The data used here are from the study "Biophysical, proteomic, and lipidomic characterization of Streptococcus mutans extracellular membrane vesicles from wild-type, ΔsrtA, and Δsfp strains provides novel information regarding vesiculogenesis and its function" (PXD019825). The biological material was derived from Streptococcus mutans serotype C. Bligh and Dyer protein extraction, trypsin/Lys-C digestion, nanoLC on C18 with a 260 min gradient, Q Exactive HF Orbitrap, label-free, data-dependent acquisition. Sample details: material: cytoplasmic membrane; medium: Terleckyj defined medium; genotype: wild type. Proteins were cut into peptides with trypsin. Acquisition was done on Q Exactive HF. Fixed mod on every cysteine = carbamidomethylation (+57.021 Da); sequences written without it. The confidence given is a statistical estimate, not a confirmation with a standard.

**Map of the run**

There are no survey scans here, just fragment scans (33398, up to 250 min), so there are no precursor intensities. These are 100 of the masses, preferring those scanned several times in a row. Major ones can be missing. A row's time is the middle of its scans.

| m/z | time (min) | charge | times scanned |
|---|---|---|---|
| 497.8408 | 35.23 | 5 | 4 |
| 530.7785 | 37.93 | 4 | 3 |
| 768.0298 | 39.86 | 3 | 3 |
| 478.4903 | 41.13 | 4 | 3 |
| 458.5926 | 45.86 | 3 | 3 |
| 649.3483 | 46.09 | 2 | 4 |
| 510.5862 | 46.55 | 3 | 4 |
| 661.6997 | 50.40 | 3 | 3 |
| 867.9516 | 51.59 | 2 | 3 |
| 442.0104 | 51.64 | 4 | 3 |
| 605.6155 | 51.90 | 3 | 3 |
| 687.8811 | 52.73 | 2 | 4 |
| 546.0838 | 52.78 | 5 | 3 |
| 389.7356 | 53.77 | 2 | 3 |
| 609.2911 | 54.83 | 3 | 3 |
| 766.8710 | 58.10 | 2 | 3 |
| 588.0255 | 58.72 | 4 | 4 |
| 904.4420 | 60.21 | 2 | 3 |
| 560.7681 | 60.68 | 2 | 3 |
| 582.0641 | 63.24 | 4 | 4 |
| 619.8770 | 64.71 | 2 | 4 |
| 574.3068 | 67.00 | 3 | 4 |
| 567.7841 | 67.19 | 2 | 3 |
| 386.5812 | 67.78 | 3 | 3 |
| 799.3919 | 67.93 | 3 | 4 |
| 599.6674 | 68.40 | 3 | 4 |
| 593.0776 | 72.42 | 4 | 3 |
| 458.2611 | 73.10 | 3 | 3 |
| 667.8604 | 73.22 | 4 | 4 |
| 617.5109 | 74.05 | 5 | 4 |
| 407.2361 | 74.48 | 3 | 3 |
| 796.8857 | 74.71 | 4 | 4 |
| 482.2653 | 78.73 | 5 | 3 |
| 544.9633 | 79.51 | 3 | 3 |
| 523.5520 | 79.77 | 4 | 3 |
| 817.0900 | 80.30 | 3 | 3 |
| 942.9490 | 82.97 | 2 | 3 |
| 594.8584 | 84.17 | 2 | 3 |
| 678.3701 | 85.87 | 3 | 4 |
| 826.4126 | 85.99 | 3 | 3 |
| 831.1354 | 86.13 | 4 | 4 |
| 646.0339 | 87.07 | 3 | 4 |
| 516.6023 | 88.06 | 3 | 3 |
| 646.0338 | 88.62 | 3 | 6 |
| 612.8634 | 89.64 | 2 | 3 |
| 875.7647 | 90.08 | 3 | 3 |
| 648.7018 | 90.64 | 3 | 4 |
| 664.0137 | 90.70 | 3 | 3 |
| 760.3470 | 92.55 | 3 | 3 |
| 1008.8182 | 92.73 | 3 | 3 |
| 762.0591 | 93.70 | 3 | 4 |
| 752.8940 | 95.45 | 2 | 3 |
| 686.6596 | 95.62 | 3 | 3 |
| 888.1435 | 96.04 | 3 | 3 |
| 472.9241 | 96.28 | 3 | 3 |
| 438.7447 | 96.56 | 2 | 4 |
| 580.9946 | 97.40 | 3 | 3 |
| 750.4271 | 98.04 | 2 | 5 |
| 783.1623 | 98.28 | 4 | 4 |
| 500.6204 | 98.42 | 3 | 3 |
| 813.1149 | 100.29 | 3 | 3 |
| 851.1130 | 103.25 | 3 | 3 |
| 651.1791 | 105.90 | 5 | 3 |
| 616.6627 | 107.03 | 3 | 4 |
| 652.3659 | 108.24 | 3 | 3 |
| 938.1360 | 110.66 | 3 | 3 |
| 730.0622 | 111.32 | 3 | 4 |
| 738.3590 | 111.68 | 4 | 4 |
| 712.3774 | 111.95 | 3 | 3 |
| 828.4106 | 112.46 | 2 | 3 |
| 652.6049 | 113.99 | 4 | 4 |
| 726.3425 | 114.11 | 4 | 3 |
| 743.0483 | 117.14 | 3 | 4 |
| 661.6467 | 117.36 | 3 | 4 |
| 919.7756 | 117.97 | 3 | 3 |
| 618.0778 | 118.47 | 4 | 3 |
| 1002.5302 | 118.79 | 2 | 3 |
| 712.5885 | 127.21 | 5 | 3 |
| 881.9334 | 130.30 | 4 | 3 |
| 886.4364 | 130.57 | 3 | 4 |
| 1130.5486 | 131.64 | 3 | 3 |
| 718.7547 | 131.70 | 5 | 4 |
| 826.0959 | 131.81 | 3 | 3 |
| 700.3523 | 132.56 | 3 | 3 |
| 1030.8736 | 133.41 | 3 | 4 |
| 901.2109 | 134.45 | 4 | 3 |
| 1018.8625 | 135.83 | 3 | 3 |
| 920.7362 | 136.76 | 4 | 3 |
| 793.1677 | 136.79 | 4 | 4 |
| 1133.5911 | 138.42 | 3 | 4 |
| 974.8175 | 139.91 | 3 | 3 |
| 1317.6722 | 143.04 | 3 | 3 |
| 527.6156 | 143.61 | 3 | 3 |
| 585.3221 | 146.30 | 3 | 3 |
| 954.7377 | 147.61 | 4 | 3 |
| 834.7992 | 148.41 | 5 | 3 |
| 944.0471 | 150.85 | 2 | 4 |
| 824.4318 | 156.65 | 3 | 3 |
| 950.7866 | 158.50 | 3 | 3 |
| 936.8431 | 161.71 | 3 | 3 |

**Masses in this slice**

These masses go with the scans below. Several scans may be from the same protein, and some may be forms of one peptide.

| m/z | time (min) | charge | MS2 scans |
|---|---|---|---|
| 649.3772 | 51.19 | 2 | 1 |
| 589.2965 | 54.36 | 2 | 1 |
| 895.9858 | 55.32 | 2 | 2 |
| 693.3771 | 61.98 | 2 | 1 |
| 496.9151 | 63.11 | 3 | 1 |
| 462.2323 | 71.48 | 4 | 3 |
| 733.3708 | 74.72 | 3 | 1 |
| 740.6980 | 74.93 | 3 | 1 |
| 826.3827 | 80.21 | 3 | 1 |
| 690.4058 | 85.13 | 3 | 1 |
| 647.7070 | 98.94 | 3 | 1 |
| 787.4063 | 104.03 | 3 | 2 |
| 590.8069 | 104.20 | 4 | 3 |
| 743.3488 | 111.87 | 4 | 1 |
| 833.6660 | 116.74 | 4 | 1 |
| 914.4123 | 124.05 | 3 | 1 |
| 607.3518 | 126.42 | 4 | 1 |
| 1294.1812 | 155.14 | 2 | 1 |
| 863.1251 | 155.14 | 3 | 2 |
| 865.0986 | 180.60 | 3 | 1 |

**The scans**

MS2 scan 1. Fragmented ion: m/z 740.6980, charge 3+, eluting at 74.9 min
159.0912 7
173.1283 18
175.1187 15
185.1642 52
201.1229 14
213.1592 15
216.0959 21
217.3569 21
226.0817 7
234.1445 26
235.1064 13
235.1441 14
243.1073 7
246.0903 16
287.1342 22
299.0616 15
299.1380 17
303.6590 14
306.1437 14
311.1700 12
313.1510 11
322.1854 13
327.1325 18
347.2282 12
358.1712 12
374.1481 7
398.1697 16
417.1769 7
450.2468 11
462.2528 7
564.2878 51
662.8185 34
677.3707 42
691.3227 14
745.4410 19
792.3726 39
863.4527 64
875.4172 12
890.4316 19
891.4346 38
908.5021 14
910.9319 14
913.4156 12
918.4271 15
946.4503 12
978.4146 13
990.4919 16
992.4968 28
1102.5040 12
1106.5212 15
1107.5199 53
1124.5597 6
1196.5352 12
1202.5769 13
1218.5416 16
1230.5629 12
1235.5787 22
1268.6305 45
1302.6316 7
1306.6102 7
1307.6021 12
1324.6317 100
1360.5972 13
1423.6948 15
Peaks accounted for: nothing assigned
Assignment: unassigned

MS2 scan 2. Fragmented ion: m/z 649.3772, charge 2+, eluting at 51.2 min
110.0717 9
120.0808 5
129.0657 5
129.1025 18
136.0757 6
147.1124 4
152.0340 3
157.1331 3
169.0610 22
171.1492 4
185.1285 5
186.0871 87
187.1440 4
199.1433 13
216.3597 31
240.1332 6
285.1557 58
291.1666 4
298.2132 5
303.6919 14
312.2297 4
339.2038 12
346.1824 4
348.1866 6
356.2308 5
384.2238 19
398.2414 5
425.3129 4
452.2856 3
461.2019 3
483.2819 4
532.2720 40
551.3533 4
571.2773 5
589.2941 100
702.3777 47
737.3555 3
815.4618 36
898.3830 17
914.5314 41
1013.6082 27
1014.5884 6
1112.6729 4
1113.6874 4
Peaks accounted for: 129.1025 [y1-H2O] | 147.1124 [y1] | 169.0610 [b2-NH3] | 171.1492 [internal-VV-CO] | 186.0871 [b2] | 199.1433 [internal-VV] | 285.1557 [b3] | 291.1666 [y3] | 298.2132 [internal-VVV] | 312.2297 [internal-VVL] | 348.1866 [y4] | 356.2308 [a4] | 384.2238 [b4] | 425.3129 [internal-VVLL] | 532.2720 [y6] | 571.2773 [y7-H2O] | 589.2941 [y7] | 702.3777 [y8] | 815.4618 [y9] | 914.5314 [y10] | 1112.6729 [y12]
Assignment: GQVVVLLGPSGSGK, probability 0.99
Protein: Amino acid ABC transporter, ATP-binding protein (glnQ, Q8DT63)

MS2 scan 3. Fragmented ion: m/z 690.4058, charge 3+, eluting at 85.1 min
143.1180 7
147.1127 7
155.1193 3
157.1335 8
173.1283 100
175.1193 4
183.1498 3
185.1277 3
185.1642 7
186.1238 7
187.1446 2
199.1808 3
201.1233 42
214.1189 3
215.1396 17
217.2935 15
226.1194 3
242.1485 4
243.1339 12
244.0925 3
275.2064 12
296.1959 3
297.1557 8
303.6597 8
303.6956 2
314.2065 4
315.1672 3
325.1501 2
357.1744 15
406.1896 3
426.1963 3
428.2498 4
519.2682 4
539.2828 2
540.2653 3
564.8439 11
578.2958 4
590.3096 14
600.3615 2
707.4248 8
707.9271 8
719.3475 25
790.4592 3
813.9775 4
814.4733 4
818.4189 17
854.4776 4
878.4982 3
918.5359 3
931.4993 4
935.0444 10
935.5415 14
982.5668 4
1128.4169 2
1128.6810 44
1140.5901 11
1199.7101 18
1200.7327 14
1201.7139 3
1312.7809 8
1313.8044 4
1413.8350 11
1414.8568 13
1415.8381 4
Peaks accounted for: 147.1127 [y1] | 157.1335 [internal-LA-CO] | 173.1283 [a2] | 185.1277 [internal-LA] | 186.1238 [internal-NV-CO] | 187.1446 [internal-TL-CO] | 201.1233 [b2] | 214.1189 [internal-NV] | 215.1396 [internal-TL] | 243.1339 [internal-LE] | 244.0925 [internal-EN] | 275.2064 [y2] | 296.1959 [b3-H2O] | 297.1557 [internal-NVT-H2O] | 314.2065 [b3] | 315.1672 [internal-NVT] | 357.1744 [internal-LEN] | 428.2498 [internal-NVTL] | 539.2828 [b5-H2O] | 540.2653 [b5-NH3] | 564.8439 [y10^2+] | 578.2958 [y5] | 600.3615 [y11^2+] | 707.4248 [y13^2+] | 707.9271 [y13^2+ isotope] | 790.4592 [y7] | 813.9775 [y15^2+] | 814.4733 [y15^2+ isotope] | 878.4982 [y16^2+] | 918.5359 [y8] | 935.0444 [y17^2+] | 935.5415 [y17^2+ isotope] | 1128.6810 [y10] | 1199.7101 [y11] | 1312.7809 [y12] | 1413.8350 [y13]
Assignment: TVLENVTLAPIKVLGMDKK, probability 0.99
Protein: Amino acid ABC transporter, ATP-binding protein (glnQ, Q8DT63)

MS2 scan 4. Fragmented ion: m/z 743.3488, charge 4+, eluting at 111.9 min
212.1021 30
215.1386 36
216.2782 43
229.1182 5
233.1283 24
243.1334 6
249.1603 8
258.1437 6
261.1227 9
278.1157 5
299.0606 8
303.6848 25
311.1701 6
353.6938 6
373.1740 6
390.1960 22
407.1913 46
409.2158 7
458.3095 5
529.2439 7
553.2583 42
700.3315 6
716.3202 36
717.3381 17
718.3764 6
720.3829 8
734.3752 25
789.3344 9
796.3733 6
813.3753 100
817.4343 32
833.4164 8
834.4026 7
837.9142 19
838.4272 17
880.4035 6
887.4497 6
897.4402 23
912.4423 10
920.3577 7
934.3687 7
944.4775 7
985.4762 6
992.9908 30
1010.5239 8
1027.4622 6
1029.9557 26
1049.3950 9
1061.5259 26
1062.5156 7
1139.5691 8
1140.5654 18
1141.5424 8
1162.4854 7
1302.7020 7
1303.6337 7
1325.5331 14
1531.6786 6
Peaks accounted for: 215.1386 [internal-LE-CO] | 229.1182 [internal-LD] | 233.1283 [internal-PY-CO] | 243.1334 [internal-LE] | 258.1437 [y2-H2O] | 261.1227 [internal-PY] | 373.1740 [y3-NH3] | 390.1960 [y3] | 407.1913 [y6^2+] | 553.2583 [y4] | 716.3202 [y5] | 734.3752 [b6] | 813.3753 [y6] | 880.4035 [b7-NH3] | 897.4402 [b7] | 912.4423 [y7] | 1010.5239 [b8] | 1027.4622 [y8] | 1029.9557 [b16^2+] | 1139.5691 [b9] | 1140.5654 [y9] | 1303.6337 [y10]
Assignment: TKLNNYYLEMMEHYLDVPYYNEK, probability 0.98
Protein: Alpha/beta hydrolase (IGS65_001765, A0AAX1K398)

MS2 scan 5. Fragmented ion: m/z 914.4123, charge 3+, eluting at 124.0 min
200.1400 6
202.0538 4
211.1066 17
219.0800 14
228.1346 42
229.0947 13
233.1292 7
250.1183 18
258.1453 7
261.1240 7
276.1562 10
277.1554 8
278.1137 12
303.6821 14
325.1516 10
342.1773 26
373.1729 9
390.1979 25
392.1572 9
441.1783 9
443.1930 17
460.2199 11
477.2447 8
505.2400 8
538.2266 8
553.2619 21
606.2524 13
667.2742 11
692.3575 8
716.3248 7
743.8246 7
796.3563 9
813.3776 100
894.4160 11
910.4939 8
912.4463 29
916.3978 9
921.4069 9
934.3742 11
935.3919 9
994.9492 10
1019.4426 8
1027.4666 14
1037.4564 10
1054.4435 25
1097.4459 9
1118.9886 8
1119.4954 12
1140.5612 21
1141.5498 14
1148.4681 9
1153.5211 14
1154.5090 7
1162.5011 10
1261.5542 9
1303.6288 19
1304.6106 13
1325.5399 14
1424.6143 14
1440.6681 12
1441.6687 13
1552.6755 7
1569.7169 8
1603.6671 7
Against scan 4, the neutral mass is about 229.15 Da lighter. Recurring here: that scan's y3, y4, y5, y6, y7, y8, y9 and y10.
Peaks accounted for: 200.1400 [a2] | 211.1066 [b2-NH3] | 228.1346 [b2] | 229.0947 [internal-NN] | 233.1292 [internal-PY-CO] | 250.1183 [internal-NY-CO] | 258.1453 [y2-H2O] | 261.1240 [internal-PY] | 276.1562 [y2] | 277.1554 [internal-YL] | 278.1137 [internal-NY] | 325.1516 [b3-NH3] | 342.1773 [b3] | 373.1729 [y3-NH3] | 390.1979 [y3] | 392.1572 [internal-NNY] | 441.1783 [internal-NYY] | 477.2447 [a4] | 505.2400 [b4] | 538.2266 [internal-PYYN] | 553.2619 [y4] | 667.2742 [internal-PYYNE] | 716.3248 [y5] | 796.3563 [y6-NH3] | 813.3776 [y6] | 912.4463 [y7] | 916.3978 [y14^2+] | 1027.4666 [y8] | 1037.4564 [y16^2+] | 1118.9886 [y17^2+] | 1119.4954 [y17^2+ isotope] | 1140.5612 [y9] | 1154.5090 [b9-H2O] | 1303.6288 [y10] | 1440.6681 [y11] | 1441.6687 [y11 isotope] | 1552.6755 [y12-NH3] | 1569.7169 [y12]
Assignment: LNNYYLEMMEHYLDVPYYNEK, probability 0.99
Protein: Alpha/beta hydrolase (IGS65_001765, A0AAX1K398)

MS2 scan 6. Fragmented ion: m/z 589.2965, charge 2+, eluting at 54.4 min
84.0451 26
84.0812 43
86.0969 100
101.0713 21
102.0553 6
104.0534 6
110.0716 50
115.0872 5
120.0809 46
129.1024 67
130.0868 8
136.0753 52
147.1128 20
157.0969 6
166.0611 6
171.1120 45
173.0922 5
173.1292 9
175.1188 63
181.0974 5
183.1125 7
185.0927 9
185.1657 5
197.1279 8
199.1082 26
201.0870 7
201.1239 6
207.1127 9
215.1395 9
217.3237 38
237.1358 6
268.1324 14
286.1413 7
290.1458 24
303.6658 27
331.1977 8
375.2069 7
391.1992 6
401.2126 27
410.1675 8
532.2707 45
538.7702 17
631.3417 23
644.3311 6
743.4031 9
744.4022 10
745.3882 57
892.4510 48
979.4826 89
Peaks accounted for: 84.0451 [imm E-H2O] | 86.0969 [imm L/I] | 102.0553 [imm E] | 120.0809 [imm F] | 157.0969 [internal-PS-CO] | 171.1120 [a2] | 175.1188 [y1] | 181.0974 [b2-H2O] | 185.0927 [internal-PS] | 199.1082 [b2] | 268.1324 [b3-H2O] | 286.1413 [b3] | 290.1458 [y2] | 532.2707 [y4] | 538.7702 [y9^2+] | 631.3417 [y5] | 745.3882 [y6] | 892.4510 [y7] | 979.4826 [y8]
Assignment: TPSFNVIEDR, probability 0.99
Protein: DNA primase (dnaG, Q8DUS6)

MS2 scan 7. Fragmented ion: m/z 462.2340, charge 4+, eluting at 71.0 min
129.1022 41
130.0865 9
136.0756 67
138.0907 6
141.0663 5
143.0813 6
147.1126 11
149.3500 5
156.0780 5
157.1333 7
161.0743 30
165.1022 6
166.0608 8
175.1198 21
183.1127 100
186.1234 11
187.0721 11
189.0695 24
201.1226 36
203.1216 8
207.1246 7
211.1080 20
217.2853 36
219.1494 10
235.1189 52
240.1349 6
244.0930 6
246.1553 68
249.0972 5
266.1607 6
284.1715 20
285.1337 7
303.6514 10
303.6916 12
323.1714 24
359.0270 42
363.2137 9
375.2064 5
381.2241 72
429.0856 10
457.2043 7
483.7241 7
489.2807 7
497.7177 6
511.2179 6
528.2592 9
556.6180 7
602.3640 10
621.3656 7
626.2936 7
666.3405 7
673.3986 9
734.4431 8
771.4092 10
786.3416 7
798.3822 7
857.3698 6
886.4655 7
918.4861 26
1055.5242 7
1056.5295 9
Peaks accounted for: 129.1022 [y1-H2O] | 130.0865 [y1-NH3] | 136.0756 [imm Y] | 147.1126 [y1] | 201.1226 [a2] | 211.1080 [b2-H2O] | 266.1607 [y2-H2O] | 284.1715 [y2] | 363.2137 [y3-H2O] | 381.2241 [y3] | 771.4092 [y6] | 918.4861 [y7]
Assignment: EVGMVFQHFNLYPHK, probability 0.90
Protein: Amino acid ABC transporter, ATP-binding protein (glnQ, Q8DT63)

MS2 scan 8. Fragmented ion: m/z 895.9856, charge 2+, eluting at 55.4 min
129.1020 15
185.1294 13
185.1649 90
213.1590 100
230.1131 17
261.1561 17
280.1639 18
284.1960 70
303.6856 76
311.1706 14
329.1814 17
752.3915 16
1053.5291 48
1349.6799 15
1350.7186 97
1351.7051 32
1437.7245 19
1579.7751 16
Peaks accounted for: 129.1020 [y1-H2O] | 185.1294 [internal-IA] | 185.1649 [a2] | 213.1590 [b2] | 230.1131 [internal-AAS] | 261.1561 [y2] | 284.1960 [b3] | 752.3915 [y6]
Assignment: VIAASPSITAQNTYINK, probability 0.90
Protein: DNA primase (dnaG, Q8DUS6)

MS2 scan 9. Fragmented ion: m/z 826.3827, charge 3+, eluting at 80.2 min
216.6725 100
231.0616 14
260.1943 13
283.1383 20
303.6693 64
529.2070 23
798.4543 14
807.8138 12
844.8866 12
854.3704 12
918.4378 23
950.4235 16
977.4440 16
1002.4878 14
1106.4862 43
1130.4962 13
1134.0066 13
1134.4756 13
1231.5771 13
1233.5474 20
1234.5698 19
Peaks accounted for: 283.1383 [internal-PGQ] | 529.2070 [internal-PGQMD] | 854.3704 [b8] | 918.4378 [y15^2+] | 977.4440 [y8] | 1106.4862 [y9] | 1130.4962 [b10] | 1134.0066 [y19^2+] | 1234.5698 [y10]
Assignment: IPGQMDPDEFIKENSEEELEK, probability 0.90
Protein: DNA primase (dnaG, Q8DUS6)

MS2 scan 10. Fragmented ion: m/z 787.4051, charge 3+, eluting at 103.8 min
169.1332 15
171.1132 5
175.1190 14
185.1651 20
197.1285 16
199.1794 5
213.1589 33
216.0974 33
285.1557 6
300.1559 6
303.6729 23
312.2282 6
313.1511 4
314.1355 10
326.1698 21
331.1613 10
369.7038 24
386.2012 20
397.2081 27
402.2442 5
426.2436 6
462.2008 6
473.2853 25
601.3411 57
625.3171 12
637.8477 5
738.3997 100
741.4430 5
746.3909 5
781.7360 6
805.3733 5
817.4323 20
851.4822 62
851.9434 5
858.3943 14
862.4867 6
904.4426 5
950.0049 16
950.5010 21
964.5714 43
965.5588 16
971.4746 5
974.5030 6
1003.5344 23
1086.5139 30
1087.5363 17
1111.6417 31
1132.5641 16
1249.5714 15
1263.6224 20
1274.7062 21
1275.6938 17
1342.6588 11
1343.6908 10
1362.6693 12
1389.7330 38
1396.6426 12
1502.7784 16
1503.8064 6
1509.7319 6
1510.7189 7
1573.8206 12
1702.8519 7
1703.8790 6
Peaks accounted for: 169.1332 [internal-PV-CO] | 175.1190 [y1] | 197.1285 [internal-PV] | 300.1559 [internal-VEA] | 313.1511 [b3-H2O] | 314.1355 [b3-NH3] | 326.1698 [internal-PVE] | 331.1613 [b3] | 369.7038 [y6^2+] | 397.2081 [internal-PVEA] | 402.2442 [y3] | 426.2436 [y7^2+] | 462.2008 [b4] | 473.2853 [y4] | 601.3411 [y5] | 625.3171 [internal-PVEAID] | 637.8477 [y10^2+] | 738.3997 [y6] | 781.7360 [precursor-NH3^3+] | 851.4822 [y7] | 851.9434 [y14^2+] | 858.3943 [b8] | 950.0049 [y16^2+] | 950.5010 [y16^2+ isotope] | 964.5714 [y8] | 971.4746 [b9] | 1086.5139 [b10] | 1111.6417 [y9] | 1249.5714 [b11] | 1274.7062 [y10] | 1389.7330 [y11] | 1396.6426 [b12] | 1509.7319 [b13] | 1573.8206 [y13]
Assignment: KSDMPVEAIDYFLLHQANIR, probability 0.99
Protein: Beta-ketoacyl-[acyl-carrier-protein] synthase III (fabH, Q8DSN2)

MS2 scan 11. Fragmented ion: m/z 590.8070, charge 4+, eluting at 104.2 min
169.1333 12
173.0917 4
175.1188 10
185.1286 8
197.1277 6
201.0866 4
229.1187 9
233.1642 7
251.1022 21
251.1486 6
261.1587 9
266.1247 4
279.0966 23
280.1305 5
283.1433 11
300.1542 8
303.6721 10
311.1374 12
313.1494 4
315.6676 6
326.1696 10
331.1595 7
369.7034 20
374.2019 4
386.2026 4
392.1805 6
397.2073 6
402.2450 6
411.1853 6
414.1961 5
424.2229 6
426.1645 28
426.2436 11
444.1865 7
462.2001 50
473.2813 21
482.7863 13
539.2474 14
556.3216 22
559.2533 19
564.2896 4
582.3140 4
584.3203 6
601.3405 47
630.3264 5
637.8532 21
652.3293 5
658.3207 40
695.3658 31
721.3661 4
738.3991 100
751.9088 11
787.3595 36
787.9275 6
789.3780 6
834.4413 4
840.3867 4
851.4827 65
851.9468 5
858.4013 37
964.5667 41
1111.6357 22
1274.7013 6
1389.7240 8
Same neutral mass as scan 10, at another charge and at about the same time. Recurring here: that scan's y7, y7^2+, y8, y9, y10, y10^2+, y11 and y14^2+.
Peaks accounted for: 169.1333 [internal-PV-CO] | 173.0917 [internal-EA-CO] | 175.1188 [y1] | 185.1286 [internal-AI] | 197.1277 [internal-PV] | 201.0866 [internal-EA] | 229.1187 [internal-VE] | 233.1642 [internal-FL-CO] | 251.1022 [internal-DY-CO] | 251.1486 [internal-LH] | 261.1587 [internal-FL] | 266.1247 [internal-HQ] | 279.0966 [internal-DY] | 280.1305 [b5^2+] | 283.1433 [internal-YF-CO] | 300.1542 [internal-VEA] | 311.1374 [internal-YF] | 313.1494 [b3-H2O] | 326.1696 [internal-PVE] | 331.1595 [b3] | 369.7034 [y6^2+] | 392.1805 [internal-IDY] | 397.2073 [internal-PVEA] | 402.2450 [y3] | 424.2229 [internal-YFL] | 426.1645 [internal-DYF] | 426.2436 [y7^2+] | 444.1865 [b4-H2O] | 462.2001 [b4] | 473.2813 [y4] | 482.7863 [y8^2+] | 539.2474 [internal-IDYF] | 556.3216 [y9^2+] | 559.2533 [b5] | 601.3405 [y5] | 630.3264 [a6] | 637.8532 [y10^2+] | 658.3207 [b6] | 695.3658 [y11^2+] | 721.3661 [y6-NH3] | 738.3991 [y6] | 751.9088 [y12^2+] | 787.3595 [b7] | 840.3867 [b8-H2O] | 851.4827 [y7] | 851.9468 [y14^2+] | 858.4013 [b8] | 964.5667 [y8] | 1111.6357 [y9] | 1274.7013 [y10] | 1389.7240 [y11]
Assignment: KSDMPVEAIDYFLLHQANIR, probability 0.99
Protein: Beta-ketoacyl-[acyl-carrier-protein] synthase III (fabH, Q8DSN2)

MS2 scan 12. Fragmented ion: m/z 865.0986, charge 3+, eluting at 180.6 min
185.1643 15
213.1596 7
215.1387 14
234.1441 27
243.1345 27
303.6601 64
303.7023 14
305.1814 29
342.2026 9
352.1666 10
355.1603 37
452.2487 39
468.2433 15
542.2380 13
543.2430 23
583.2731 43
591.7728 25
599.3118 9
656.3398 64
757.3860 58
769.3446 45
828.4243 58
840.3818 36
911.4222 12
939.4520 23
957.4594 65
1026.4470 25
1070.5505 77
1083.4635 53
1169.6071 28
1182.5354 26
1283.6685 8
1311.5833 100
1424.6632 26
Peaks accounted for: 215.1387 [a2] | 234.1441 [y2] | 243.1345 [b2] | 599.3118 [b5] | 1169.6071 [b10-NH3]
Assignment: LEIENPITLYAMPAGESISNESSK, probability 0.25
Protein: Acetate kinase (IGS65_001835, A0AAX1K3G2), if the peptide is right

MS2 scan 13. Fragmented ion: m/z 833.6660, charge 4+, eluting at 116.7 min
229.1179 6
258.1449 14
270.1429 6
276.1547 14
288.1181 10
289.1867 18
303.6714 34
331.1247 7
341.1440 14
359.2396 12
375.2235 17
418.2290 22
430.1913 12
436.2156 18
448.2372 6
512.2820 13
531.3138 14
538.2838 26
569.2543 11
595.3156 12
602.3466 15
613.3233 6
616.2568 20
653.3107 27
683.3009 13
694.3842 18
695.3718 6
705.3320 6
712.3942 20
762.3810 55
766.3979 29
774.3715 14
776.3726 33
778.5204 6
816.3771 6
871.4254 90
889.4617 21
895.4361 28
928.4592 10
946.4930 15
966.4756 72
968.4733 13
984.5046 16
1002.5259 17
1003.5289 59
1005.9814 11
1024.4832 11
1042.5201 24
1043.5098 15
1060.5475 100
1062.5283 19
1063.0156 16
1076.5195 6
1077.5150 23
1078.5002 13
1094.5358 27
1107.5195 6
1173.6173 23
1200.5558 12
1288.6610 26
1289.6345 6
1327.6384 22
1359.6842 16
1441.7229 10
Peaks accounted for: 258.1449 [y2-H2O] | 270.1429 [b3-H2O] | 276.1547 [y2] | 288.1181 [internal-SAE] | 375.2235 [y3] | 538.2838 [y4] | 595.3156 [y10-H2O^2+] | 653.3107 [y5] | 766.3979 [y6] | 895.4361 [y7] | 966.4756 [y8] | 1005.9814 [b17^2+] | 1062.5283 [b27^3+] | 1063.0156 [b18^2+] | 1076.5195 [y9-H2O] | 1077.5150 [y9-NH3] | 1094.5358 [y9] | 1200.5558 [b10] | 1441.7229 [b12]
Assignment: ISSAEFWIEHLKPEN[Deamidated]IDNLQAEIDYVEK, probability 0.65; else ISSAEFWIEHLKPENIDN[Deamidated]LQAEIDYVEK, probability 0.10; else ISSAEFWIEHLKPENIDNLQAEIDYVEK isolated at M+1, probability 0.10
Protein: DNA primase (dnaG, Q8DUS6)

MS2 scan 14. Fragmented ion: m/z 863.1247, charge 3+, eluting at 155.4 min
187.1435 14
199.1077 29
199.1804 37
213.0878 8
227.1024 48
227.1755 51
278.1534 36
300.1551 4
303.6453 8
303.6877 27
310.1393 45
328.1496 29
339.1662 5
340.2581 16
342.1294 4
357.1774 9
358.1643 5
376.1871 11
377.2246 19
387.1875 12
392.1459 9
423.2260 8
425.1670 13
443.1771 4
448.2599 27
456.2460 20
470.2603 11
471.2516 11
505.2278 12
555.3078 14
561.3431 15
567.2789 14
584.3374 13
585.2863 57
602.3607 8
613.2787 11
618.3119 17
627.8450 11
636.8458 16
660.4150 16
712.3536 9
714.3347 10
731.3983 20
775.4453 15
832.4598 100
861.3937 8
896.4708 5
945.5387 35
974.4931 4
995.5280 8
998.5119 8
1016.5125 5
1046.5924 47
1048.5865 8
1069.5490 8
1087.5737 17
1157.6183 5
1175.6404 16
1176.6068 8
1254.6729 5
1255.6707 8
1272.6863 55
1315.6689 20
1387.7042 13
Peaks accounted for: 199.1077 [internal-PT] | 199.1804 [a2] | 213.0878 [internal-DP] | 227.1024 [internal-EP] | 227.1755 [b2] | 278.1534 [y2] | 300.1551 [internal-ALD] | 310.1393 [internal-EPT-H2O] | 328.1496 [internal-EPT] | 340.2581 [b3] | 342.1294 [internal-DEP] | 357.1774 [internal-PTSA] | 376.1871 [internal-LFD] | 377.2246 [y3] | 387.1875 [internal-SALD] | 392.1459 [internal-FDE] | 443.1771 [internal-DEPT] | 448.2599 [y4] | 470.2603 [internal-PTSAL] | 505.2278 [internal-LFDE] | 561.3431 [y5] | 584.3374 [b5-H2O] | 585.2863 [internal-PTSALD] | 602.3607 [b5] | 613.2787 [internal-PETIGD] | 627.8450 [y12-H2O^2+] | 636.8458 [y12^2+] | 660.4150 [y6] | 731.3983 [b6] | 775.4453 [y7] | 832.4598 [y8] | 945.5387 [y9] | 998.5119 [b9-H2O] | 1016.5125 [b9] | 1046.5924 [y10] | 1069.5490 [b10-H2O] | 1087.5737 [b10] | 1157.6183 [y11-H2O] | 1175.6404 [y11] | 1254.6729 [y12-H2O] | 1255.6707 [y12-NH3] | 1272.6863 [y12] | 1315.6689 [b12] | 1387.7042 [y13]
Assignment: LLLFDEPTSALDPETIGDVLAVMK, probability 0.99
Protein: Amino acid ABC transporter, ATP-binding protein (glnQ, Q8DT63)

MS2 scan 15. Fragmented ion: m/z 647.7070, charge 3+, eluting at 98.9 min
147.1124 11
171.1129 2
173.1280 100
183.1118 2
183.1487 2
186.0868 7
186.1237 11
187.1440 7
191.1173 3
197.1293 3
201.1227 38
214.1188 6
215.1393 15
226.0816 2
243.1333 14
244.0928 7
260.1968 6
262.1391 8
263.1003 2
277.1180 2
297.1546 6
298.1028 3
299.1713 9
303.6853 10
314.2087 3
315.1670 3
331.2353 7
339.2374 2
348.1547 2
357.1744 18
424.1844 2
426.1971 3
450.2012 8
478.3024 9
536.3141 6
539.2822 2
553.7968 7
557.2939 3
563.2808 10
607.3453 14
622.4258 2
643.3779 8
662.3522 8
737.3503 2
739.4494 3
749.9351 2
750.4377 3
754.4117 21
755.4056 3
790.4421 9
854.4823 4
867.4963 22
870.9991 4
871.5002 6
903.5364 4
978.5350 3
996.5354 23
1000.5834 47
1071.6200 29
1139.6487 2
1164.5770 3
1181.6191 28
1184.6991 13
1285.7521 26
Compared with scan 3, this peptide measures about 128.10 Da lighter. Recurring here: scan 3's b2, b3 and y1. Shifted by that mass: scan 3's y5 to 450.2012 (y4 here), y7 to 662.3522 (y6 here), y8 to 790.4421 (y7 here), y10 to 1000.5834 (y9 here), y11 to 1071.6200 (y10 here).
Peaks accounted for: 147.1124 [y1] | 171.1129 [internal-LG] | 173.1280 [a2] | 183.1118 [b2-H2O] | 186.1237 [internal-NV-CO] | 187.1440 [internal-TL-CO] | 197.1293 [internal-TL-H2O] | 201.1227 [b2] | 214.1188 [internal-NV] | 215.1393 [internal-TL] | 226.0816 [internal-EN-H2O] | 243.1333 [internal-LE] | 244.0928 [internal-EN] | 262.1391 [y2] | 297.1546 [internal-NVT-H2O] | 314.2087 [b3] | 315.1670 [internal-NVT] | 339.2374 [internal-PIK] | 357.1744 [internal-LEN] | 450.2012 [y4] | 536.3141 [y10^2+] | 539.2822 [b5-H2O] | 557.2939 [b5] | 563.2808 [y5] | 643.3779 [y12^2+] | 662.3522 [y6] | 749.9351 [y14^2+] | 750.4377 [y14^2+ isotope] | 790.4421 [y7] | 870.9991 [y16^2+] | 871.5002 [y16^2+ isotope] | 903.5364 [y8] | 1000.5834 [y9] | 1071.6200 [y10] | 1184.6991 [y11] | 1285.7521 [y12]
Assignment: TVLENVTLAPIKVLGMDK, probability 0.99
Protein: Amino acid ABC transporter, ATP-binding protein (glnQ, Q8DT63)

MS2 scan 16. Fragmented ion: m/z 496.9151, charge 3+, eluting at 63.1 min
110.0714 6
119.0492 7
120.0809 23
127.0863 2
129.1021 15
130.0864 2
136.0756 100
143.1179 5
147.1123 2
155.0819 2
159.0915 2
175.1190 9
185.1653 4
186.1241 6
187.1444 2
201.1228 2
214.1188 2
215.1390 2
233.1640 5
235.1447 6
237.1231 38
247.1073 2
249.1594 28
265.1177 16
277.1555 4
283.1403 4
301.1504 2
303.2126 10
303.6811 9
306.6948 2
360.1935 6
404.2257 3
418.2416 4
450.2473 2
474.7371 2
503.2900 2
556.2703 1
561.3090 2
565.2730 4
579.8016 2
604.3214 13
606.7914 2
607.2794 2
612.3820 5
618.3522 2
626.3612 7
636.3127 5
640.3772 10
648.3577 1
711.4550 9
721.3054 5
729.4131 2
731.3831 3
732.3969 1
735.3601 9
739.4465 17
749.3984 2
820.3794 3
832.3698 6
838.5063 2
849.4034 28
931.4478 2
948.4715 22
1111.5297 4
Peaks accounted for: 129.1021 [y1-H2O] | 130.0864 [y1-NH3] | 136.0756 [imm Y] | 147.1123 [y1] | 159.0915 [imm W] | 186.1241 [internal-VN-CO] | 187.1444 [internal-LT-CO] | 214.1188 [internal-VN] | 215.1390 [internal-LT] | 237.1231 [internal-TY-CO] | 247.1073 [internal-TY-H2O] | 249.1594 [a2] | 265.1177 [internal-TY] | 277.1555 [b2] | 303.2126 [y2] | 360.1935 [b3-H2O] | 418.2416 [y3] | 474.7371 [y7^2+] | 556.2703 [y8^2+] | 604.3214 [y4] | 606.7914 [y9^2+] | 735.3601 [y5] | 832.3698 [y6-NH3] | 849.4034 [y6] | 931.4478 [y7-NH3] | 948.4715 [y7] | 1111.5297 [y8]
Assignment: YLTYVNMWDRK, probability 0.99
Protein: Amino acid ABC transporter, ATP-binding protein (glnQ, Q8DT63)

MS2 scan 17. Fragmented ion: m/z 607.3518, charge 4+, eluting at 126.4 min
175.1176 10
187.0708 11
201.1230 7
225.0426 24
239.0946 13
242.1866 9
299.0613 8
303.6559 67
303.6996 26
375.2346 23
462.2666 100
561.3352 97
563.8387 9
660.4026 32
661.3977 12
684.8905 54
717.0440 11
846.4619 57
Peaks accounted for: 175.1176 [y1] | 187.0708 [internal-GE] | 201.1230 [internal-SI] | 242.1866 [b2] | 375.2346 [y3] | 462.2666 [y4] | 561.3352 [y5] | 660.4026 [y6] | 684.8905 [b12^2+] | 846.4619 [y8]
Assignment: IKEIKDSINIVDVIGEVVSLSR, probability 0.90
Protein: DNA primase (dnaG, Q8DUS6)

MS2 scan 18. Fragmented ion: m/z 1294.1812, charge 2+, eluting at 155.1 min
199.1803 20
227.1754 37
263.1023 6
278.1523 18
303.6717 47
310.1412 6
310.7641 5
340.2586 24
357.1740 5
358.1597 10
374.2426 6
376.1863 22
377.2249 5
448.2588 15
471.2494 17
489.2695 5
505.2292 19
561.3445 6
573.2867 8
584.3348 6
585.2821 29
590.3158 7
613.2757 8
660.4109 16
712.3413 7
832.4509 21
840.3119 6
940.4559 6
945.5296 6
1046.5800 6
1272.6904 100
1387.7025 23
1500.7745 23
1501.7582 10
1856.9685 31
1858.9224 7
Same neutral mass as scan 14, in a different charge state and at about the same time. Recurring here: scan 14's y4, y5, y6, y8, y9, y10, y12 and y13.
Peaks accounted for: 199.1803 [a2] | 227.1754 [b2] | 263.1023 [internal-FD] | 278.1523 [y2] | 340.2586 [b3] | 357.1740 [internal-PTSA] | 374.2426 [internal-LLF] | 376.1863 [internal-LFD] | 377.2249 [y3] | 448.2588 [y4] | 489.2695 [internal-LLFD] | 505.2292 [internal-LFDE] | 561.3445 [y5] | 584.3348 [b5-H2O] | 660.4109 [y6] | 832.4509 [y8] | 945.5296 [y9] | 1046.5800 [y10] | 1272.6904 [y12] | 1387.7025 [y13] | 1500.7745 [y14] | 1856.9685 [y18]
Assignment: LLLFDEPTSALDPETIGDVLAVMK, probability 0.99
Protein: Amino acid ABC transporter, ATP-binding protein (glnQ, Q8DT63)

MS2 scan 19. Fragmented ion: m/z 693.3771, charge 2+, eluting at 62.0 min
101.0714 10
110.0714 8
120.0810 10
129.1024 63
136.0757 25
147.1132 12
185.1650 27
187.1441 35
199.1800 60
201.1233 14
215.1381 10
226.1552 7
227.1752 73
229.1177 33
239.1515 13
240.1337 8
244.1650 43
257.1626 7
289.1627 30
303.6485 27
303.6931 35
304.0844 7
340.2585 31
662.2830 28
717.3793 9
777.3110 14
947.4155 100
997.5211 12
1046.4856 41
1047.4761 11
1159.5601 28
Peaks accounted for: 199.1800 [a2] | 201.1233 [internal-ID-CO] | 227.1752 [b2] | 229.1177 [internal-ID] | 289.1627 [y2] | 340.2585 [b3] | 662.2830 [y6] | 777.3110 [y7] | 947.4155 [y9] | 1046.4856 [y10] | 1159.5601 [y11]
Assignment: LIIVGIDNSGDNR, probability 0.90
Protein: Alpha/beta hydrolase (IGS65_001765, A0AAX1K398)

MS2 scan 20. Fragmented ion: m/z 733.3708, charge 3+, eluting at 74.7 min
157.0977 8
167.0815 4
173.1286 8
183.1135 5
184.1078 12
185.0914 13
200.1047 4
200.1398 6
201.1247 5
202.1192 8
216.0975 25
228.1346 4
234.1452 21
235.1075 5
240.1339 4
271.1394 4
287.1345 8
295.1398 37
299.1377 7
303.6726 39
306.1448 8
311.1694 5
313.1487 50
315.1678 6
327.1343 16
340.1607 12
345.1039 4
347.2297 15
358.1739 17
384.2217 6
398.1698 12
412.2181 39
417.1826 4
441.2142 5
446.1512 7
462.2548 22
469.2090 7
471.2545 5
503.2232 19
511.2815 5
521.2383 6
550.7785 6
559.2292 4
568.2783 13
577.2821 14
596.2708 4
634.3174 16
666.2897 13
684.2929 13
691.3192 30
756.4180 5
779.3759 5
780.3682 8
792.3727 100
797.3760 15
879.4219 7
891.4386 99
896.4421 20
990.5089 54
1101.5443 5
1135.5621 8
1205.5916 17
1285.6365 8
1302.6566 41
Peaks accounted for: 157.0977 [internal-PS-CO] | 167.0815 [internal-PS-H2O] | 173.1286 [a2] | 183.1135 [b2-H2O] | 185.0914 [internal-PS] | 200.1398 [internal-QV-CO] | 201.1247 [b2] | 216.0975 [internal-SQ] | 228.1346 [internal-QV] | 234.1452 [y2] | 235.1075 [internal-AY] | 271.1394 [internal-QAA] | 287.1345 [internal-SQA] | 295.1398 [internal-PSQ-H2O] | 299.1377 [internal-YY-CO] | 306.1448 [internal-AAY] | 311.1694 [b3-H2O] | 313.1487 [internal-PSQ] | 315.1678 [internal-SQV] | 327.1343 [internal-YY] | 345.1039 [internal-NDD] | 347.2297 [y3] | 358.1739 [internal-SQAA] | 398.1698 [internal-AYY] | 412.2181 [internal-VPSQ] | 446.1512 [internal-TNDD] | 462.2548 [y4] | 469.2090 [internal-AAYY] | 471.2545 [b5] | 550.7785 [y10-H2O^2+] | 577.2821 [y5] | 634.3174 [b6] | 691.3192 [y6] | 779.3759 [b7-H2O] | 780.3682 [b7-NH3] | 792.3727 [y7] | 797.3760 [b7] | 879.4219 [b8-NH3] | 891.4386 [y8] | 896.4421 [b8] | 990.5089 [y9] | 1101.5443 [y10-NH3] | 1205.5916 [y11] | 1285.6365 [y12-NH3] | 1302.6566 [y12]
Assignment: ISQAAYYVPSQVVTNDDLSK, probability 0.99
Protein: Beta-ketoacyl-[acyl-carrier-protein] synthase III (fabH, Q8DSN2)

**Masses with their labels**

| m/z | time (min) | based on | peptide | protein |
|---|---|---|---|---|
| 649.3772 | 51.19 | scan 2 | GQVVVLLGPSGSGK | glnQ |
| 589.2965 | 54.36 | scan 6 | TPSFNVIEDR | dnaG |
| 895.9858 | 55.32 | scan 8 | VIAASPSITAQNTYINK | dnaG |
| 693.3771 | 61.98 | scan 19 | LIIVGIDNSGDNR | Alpha/beta hydrolase (A0AAX1K398) |
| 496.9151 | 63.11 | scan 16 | YLTYVNMWDRK | glnQ |
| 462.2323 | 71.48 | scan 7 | EVGMVFQHFNLYPHK | glnQ |
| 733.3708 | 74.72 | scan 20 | ISQAAYYVPSQVVTNDDLSK | fabH |
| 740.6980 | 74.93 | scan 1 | unknown | - |
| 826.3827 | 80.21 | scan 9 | IPGQMDPDEFIKENSEEELEK | dnaG |
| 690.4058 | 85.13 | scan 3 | TVLENVTLAPIKVLGMDKK | glnQ |
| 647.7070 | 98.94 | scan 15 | TVLENVTLAPIKVLGMDK | glnQ |
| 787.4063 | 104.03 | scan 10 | KSDMPVEAIDYFLLHQANIR | fabH |
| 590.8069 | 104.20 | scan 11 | KSDMPVEAIDYFLLHQANIR | fabH |
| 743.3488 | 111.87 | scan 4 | TKLNNYYLEMMEHYLDVPYYNEK | Alpha/beta hydrolase (A0AAX1K398) |
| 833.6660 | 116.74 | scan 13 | ISSAEFWIEHLKPEN[Deamidated]IDNLQAEIDYVEK (modification uncertain) | dnaG |
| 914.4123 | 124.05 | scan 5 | LNNYYLEMMEHYLDVPYYNEK | Alpha/beta hydrolase (A0AAX1K398) |
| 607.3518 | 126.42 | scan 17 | IKEIKDSINIVDVIGEVVSLSR | dnaG |
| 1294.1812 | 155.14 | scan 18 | LLLFDEPTSALDPETIGDVLAVMK | glnQ |
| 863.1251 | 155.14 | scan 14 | LLLFDEPTSALDPETIGDVLAVMK | glnQ |
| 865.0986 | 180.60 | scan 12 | LEIENPITLYAMPAGESISNESSK (only a guess) | Acetate kinase (A0AAX1K3G2), if the peptide is right |

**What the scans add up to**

- Scans 2, 3, 7, 14, 15, 16 and 18: 6 peptides of Amino acid ABC transporter, ATP-binding protein (glnQ, Q8DT63). These scans cover residues 29-42, 81-114, 123-133 and 160-183 of its 260 residues.
- Scans 4, 5 and 19: 3 peptides of Alpha/beta hydrolase (IGS65_001765, A0AAX1K398). These scans cover residues 5-27 and 84-96 of its 277 residues.
- Scans 6, 8, 9, 13 and 17: 5 peptides of DNA primase (dnaG, Q8DUS6). These scans cover residues 8-29, 45-54, 337-357, 364-391 and 395-411 of its 592 residues.
- Scans 10, 11 and 20: 2 peptides of Beta-ketoacyl-[acyl-carrier-protein] synthase III (fabH, Q8DSN2). These scans cover residues 6-25 and 236-255 of its 325 residues.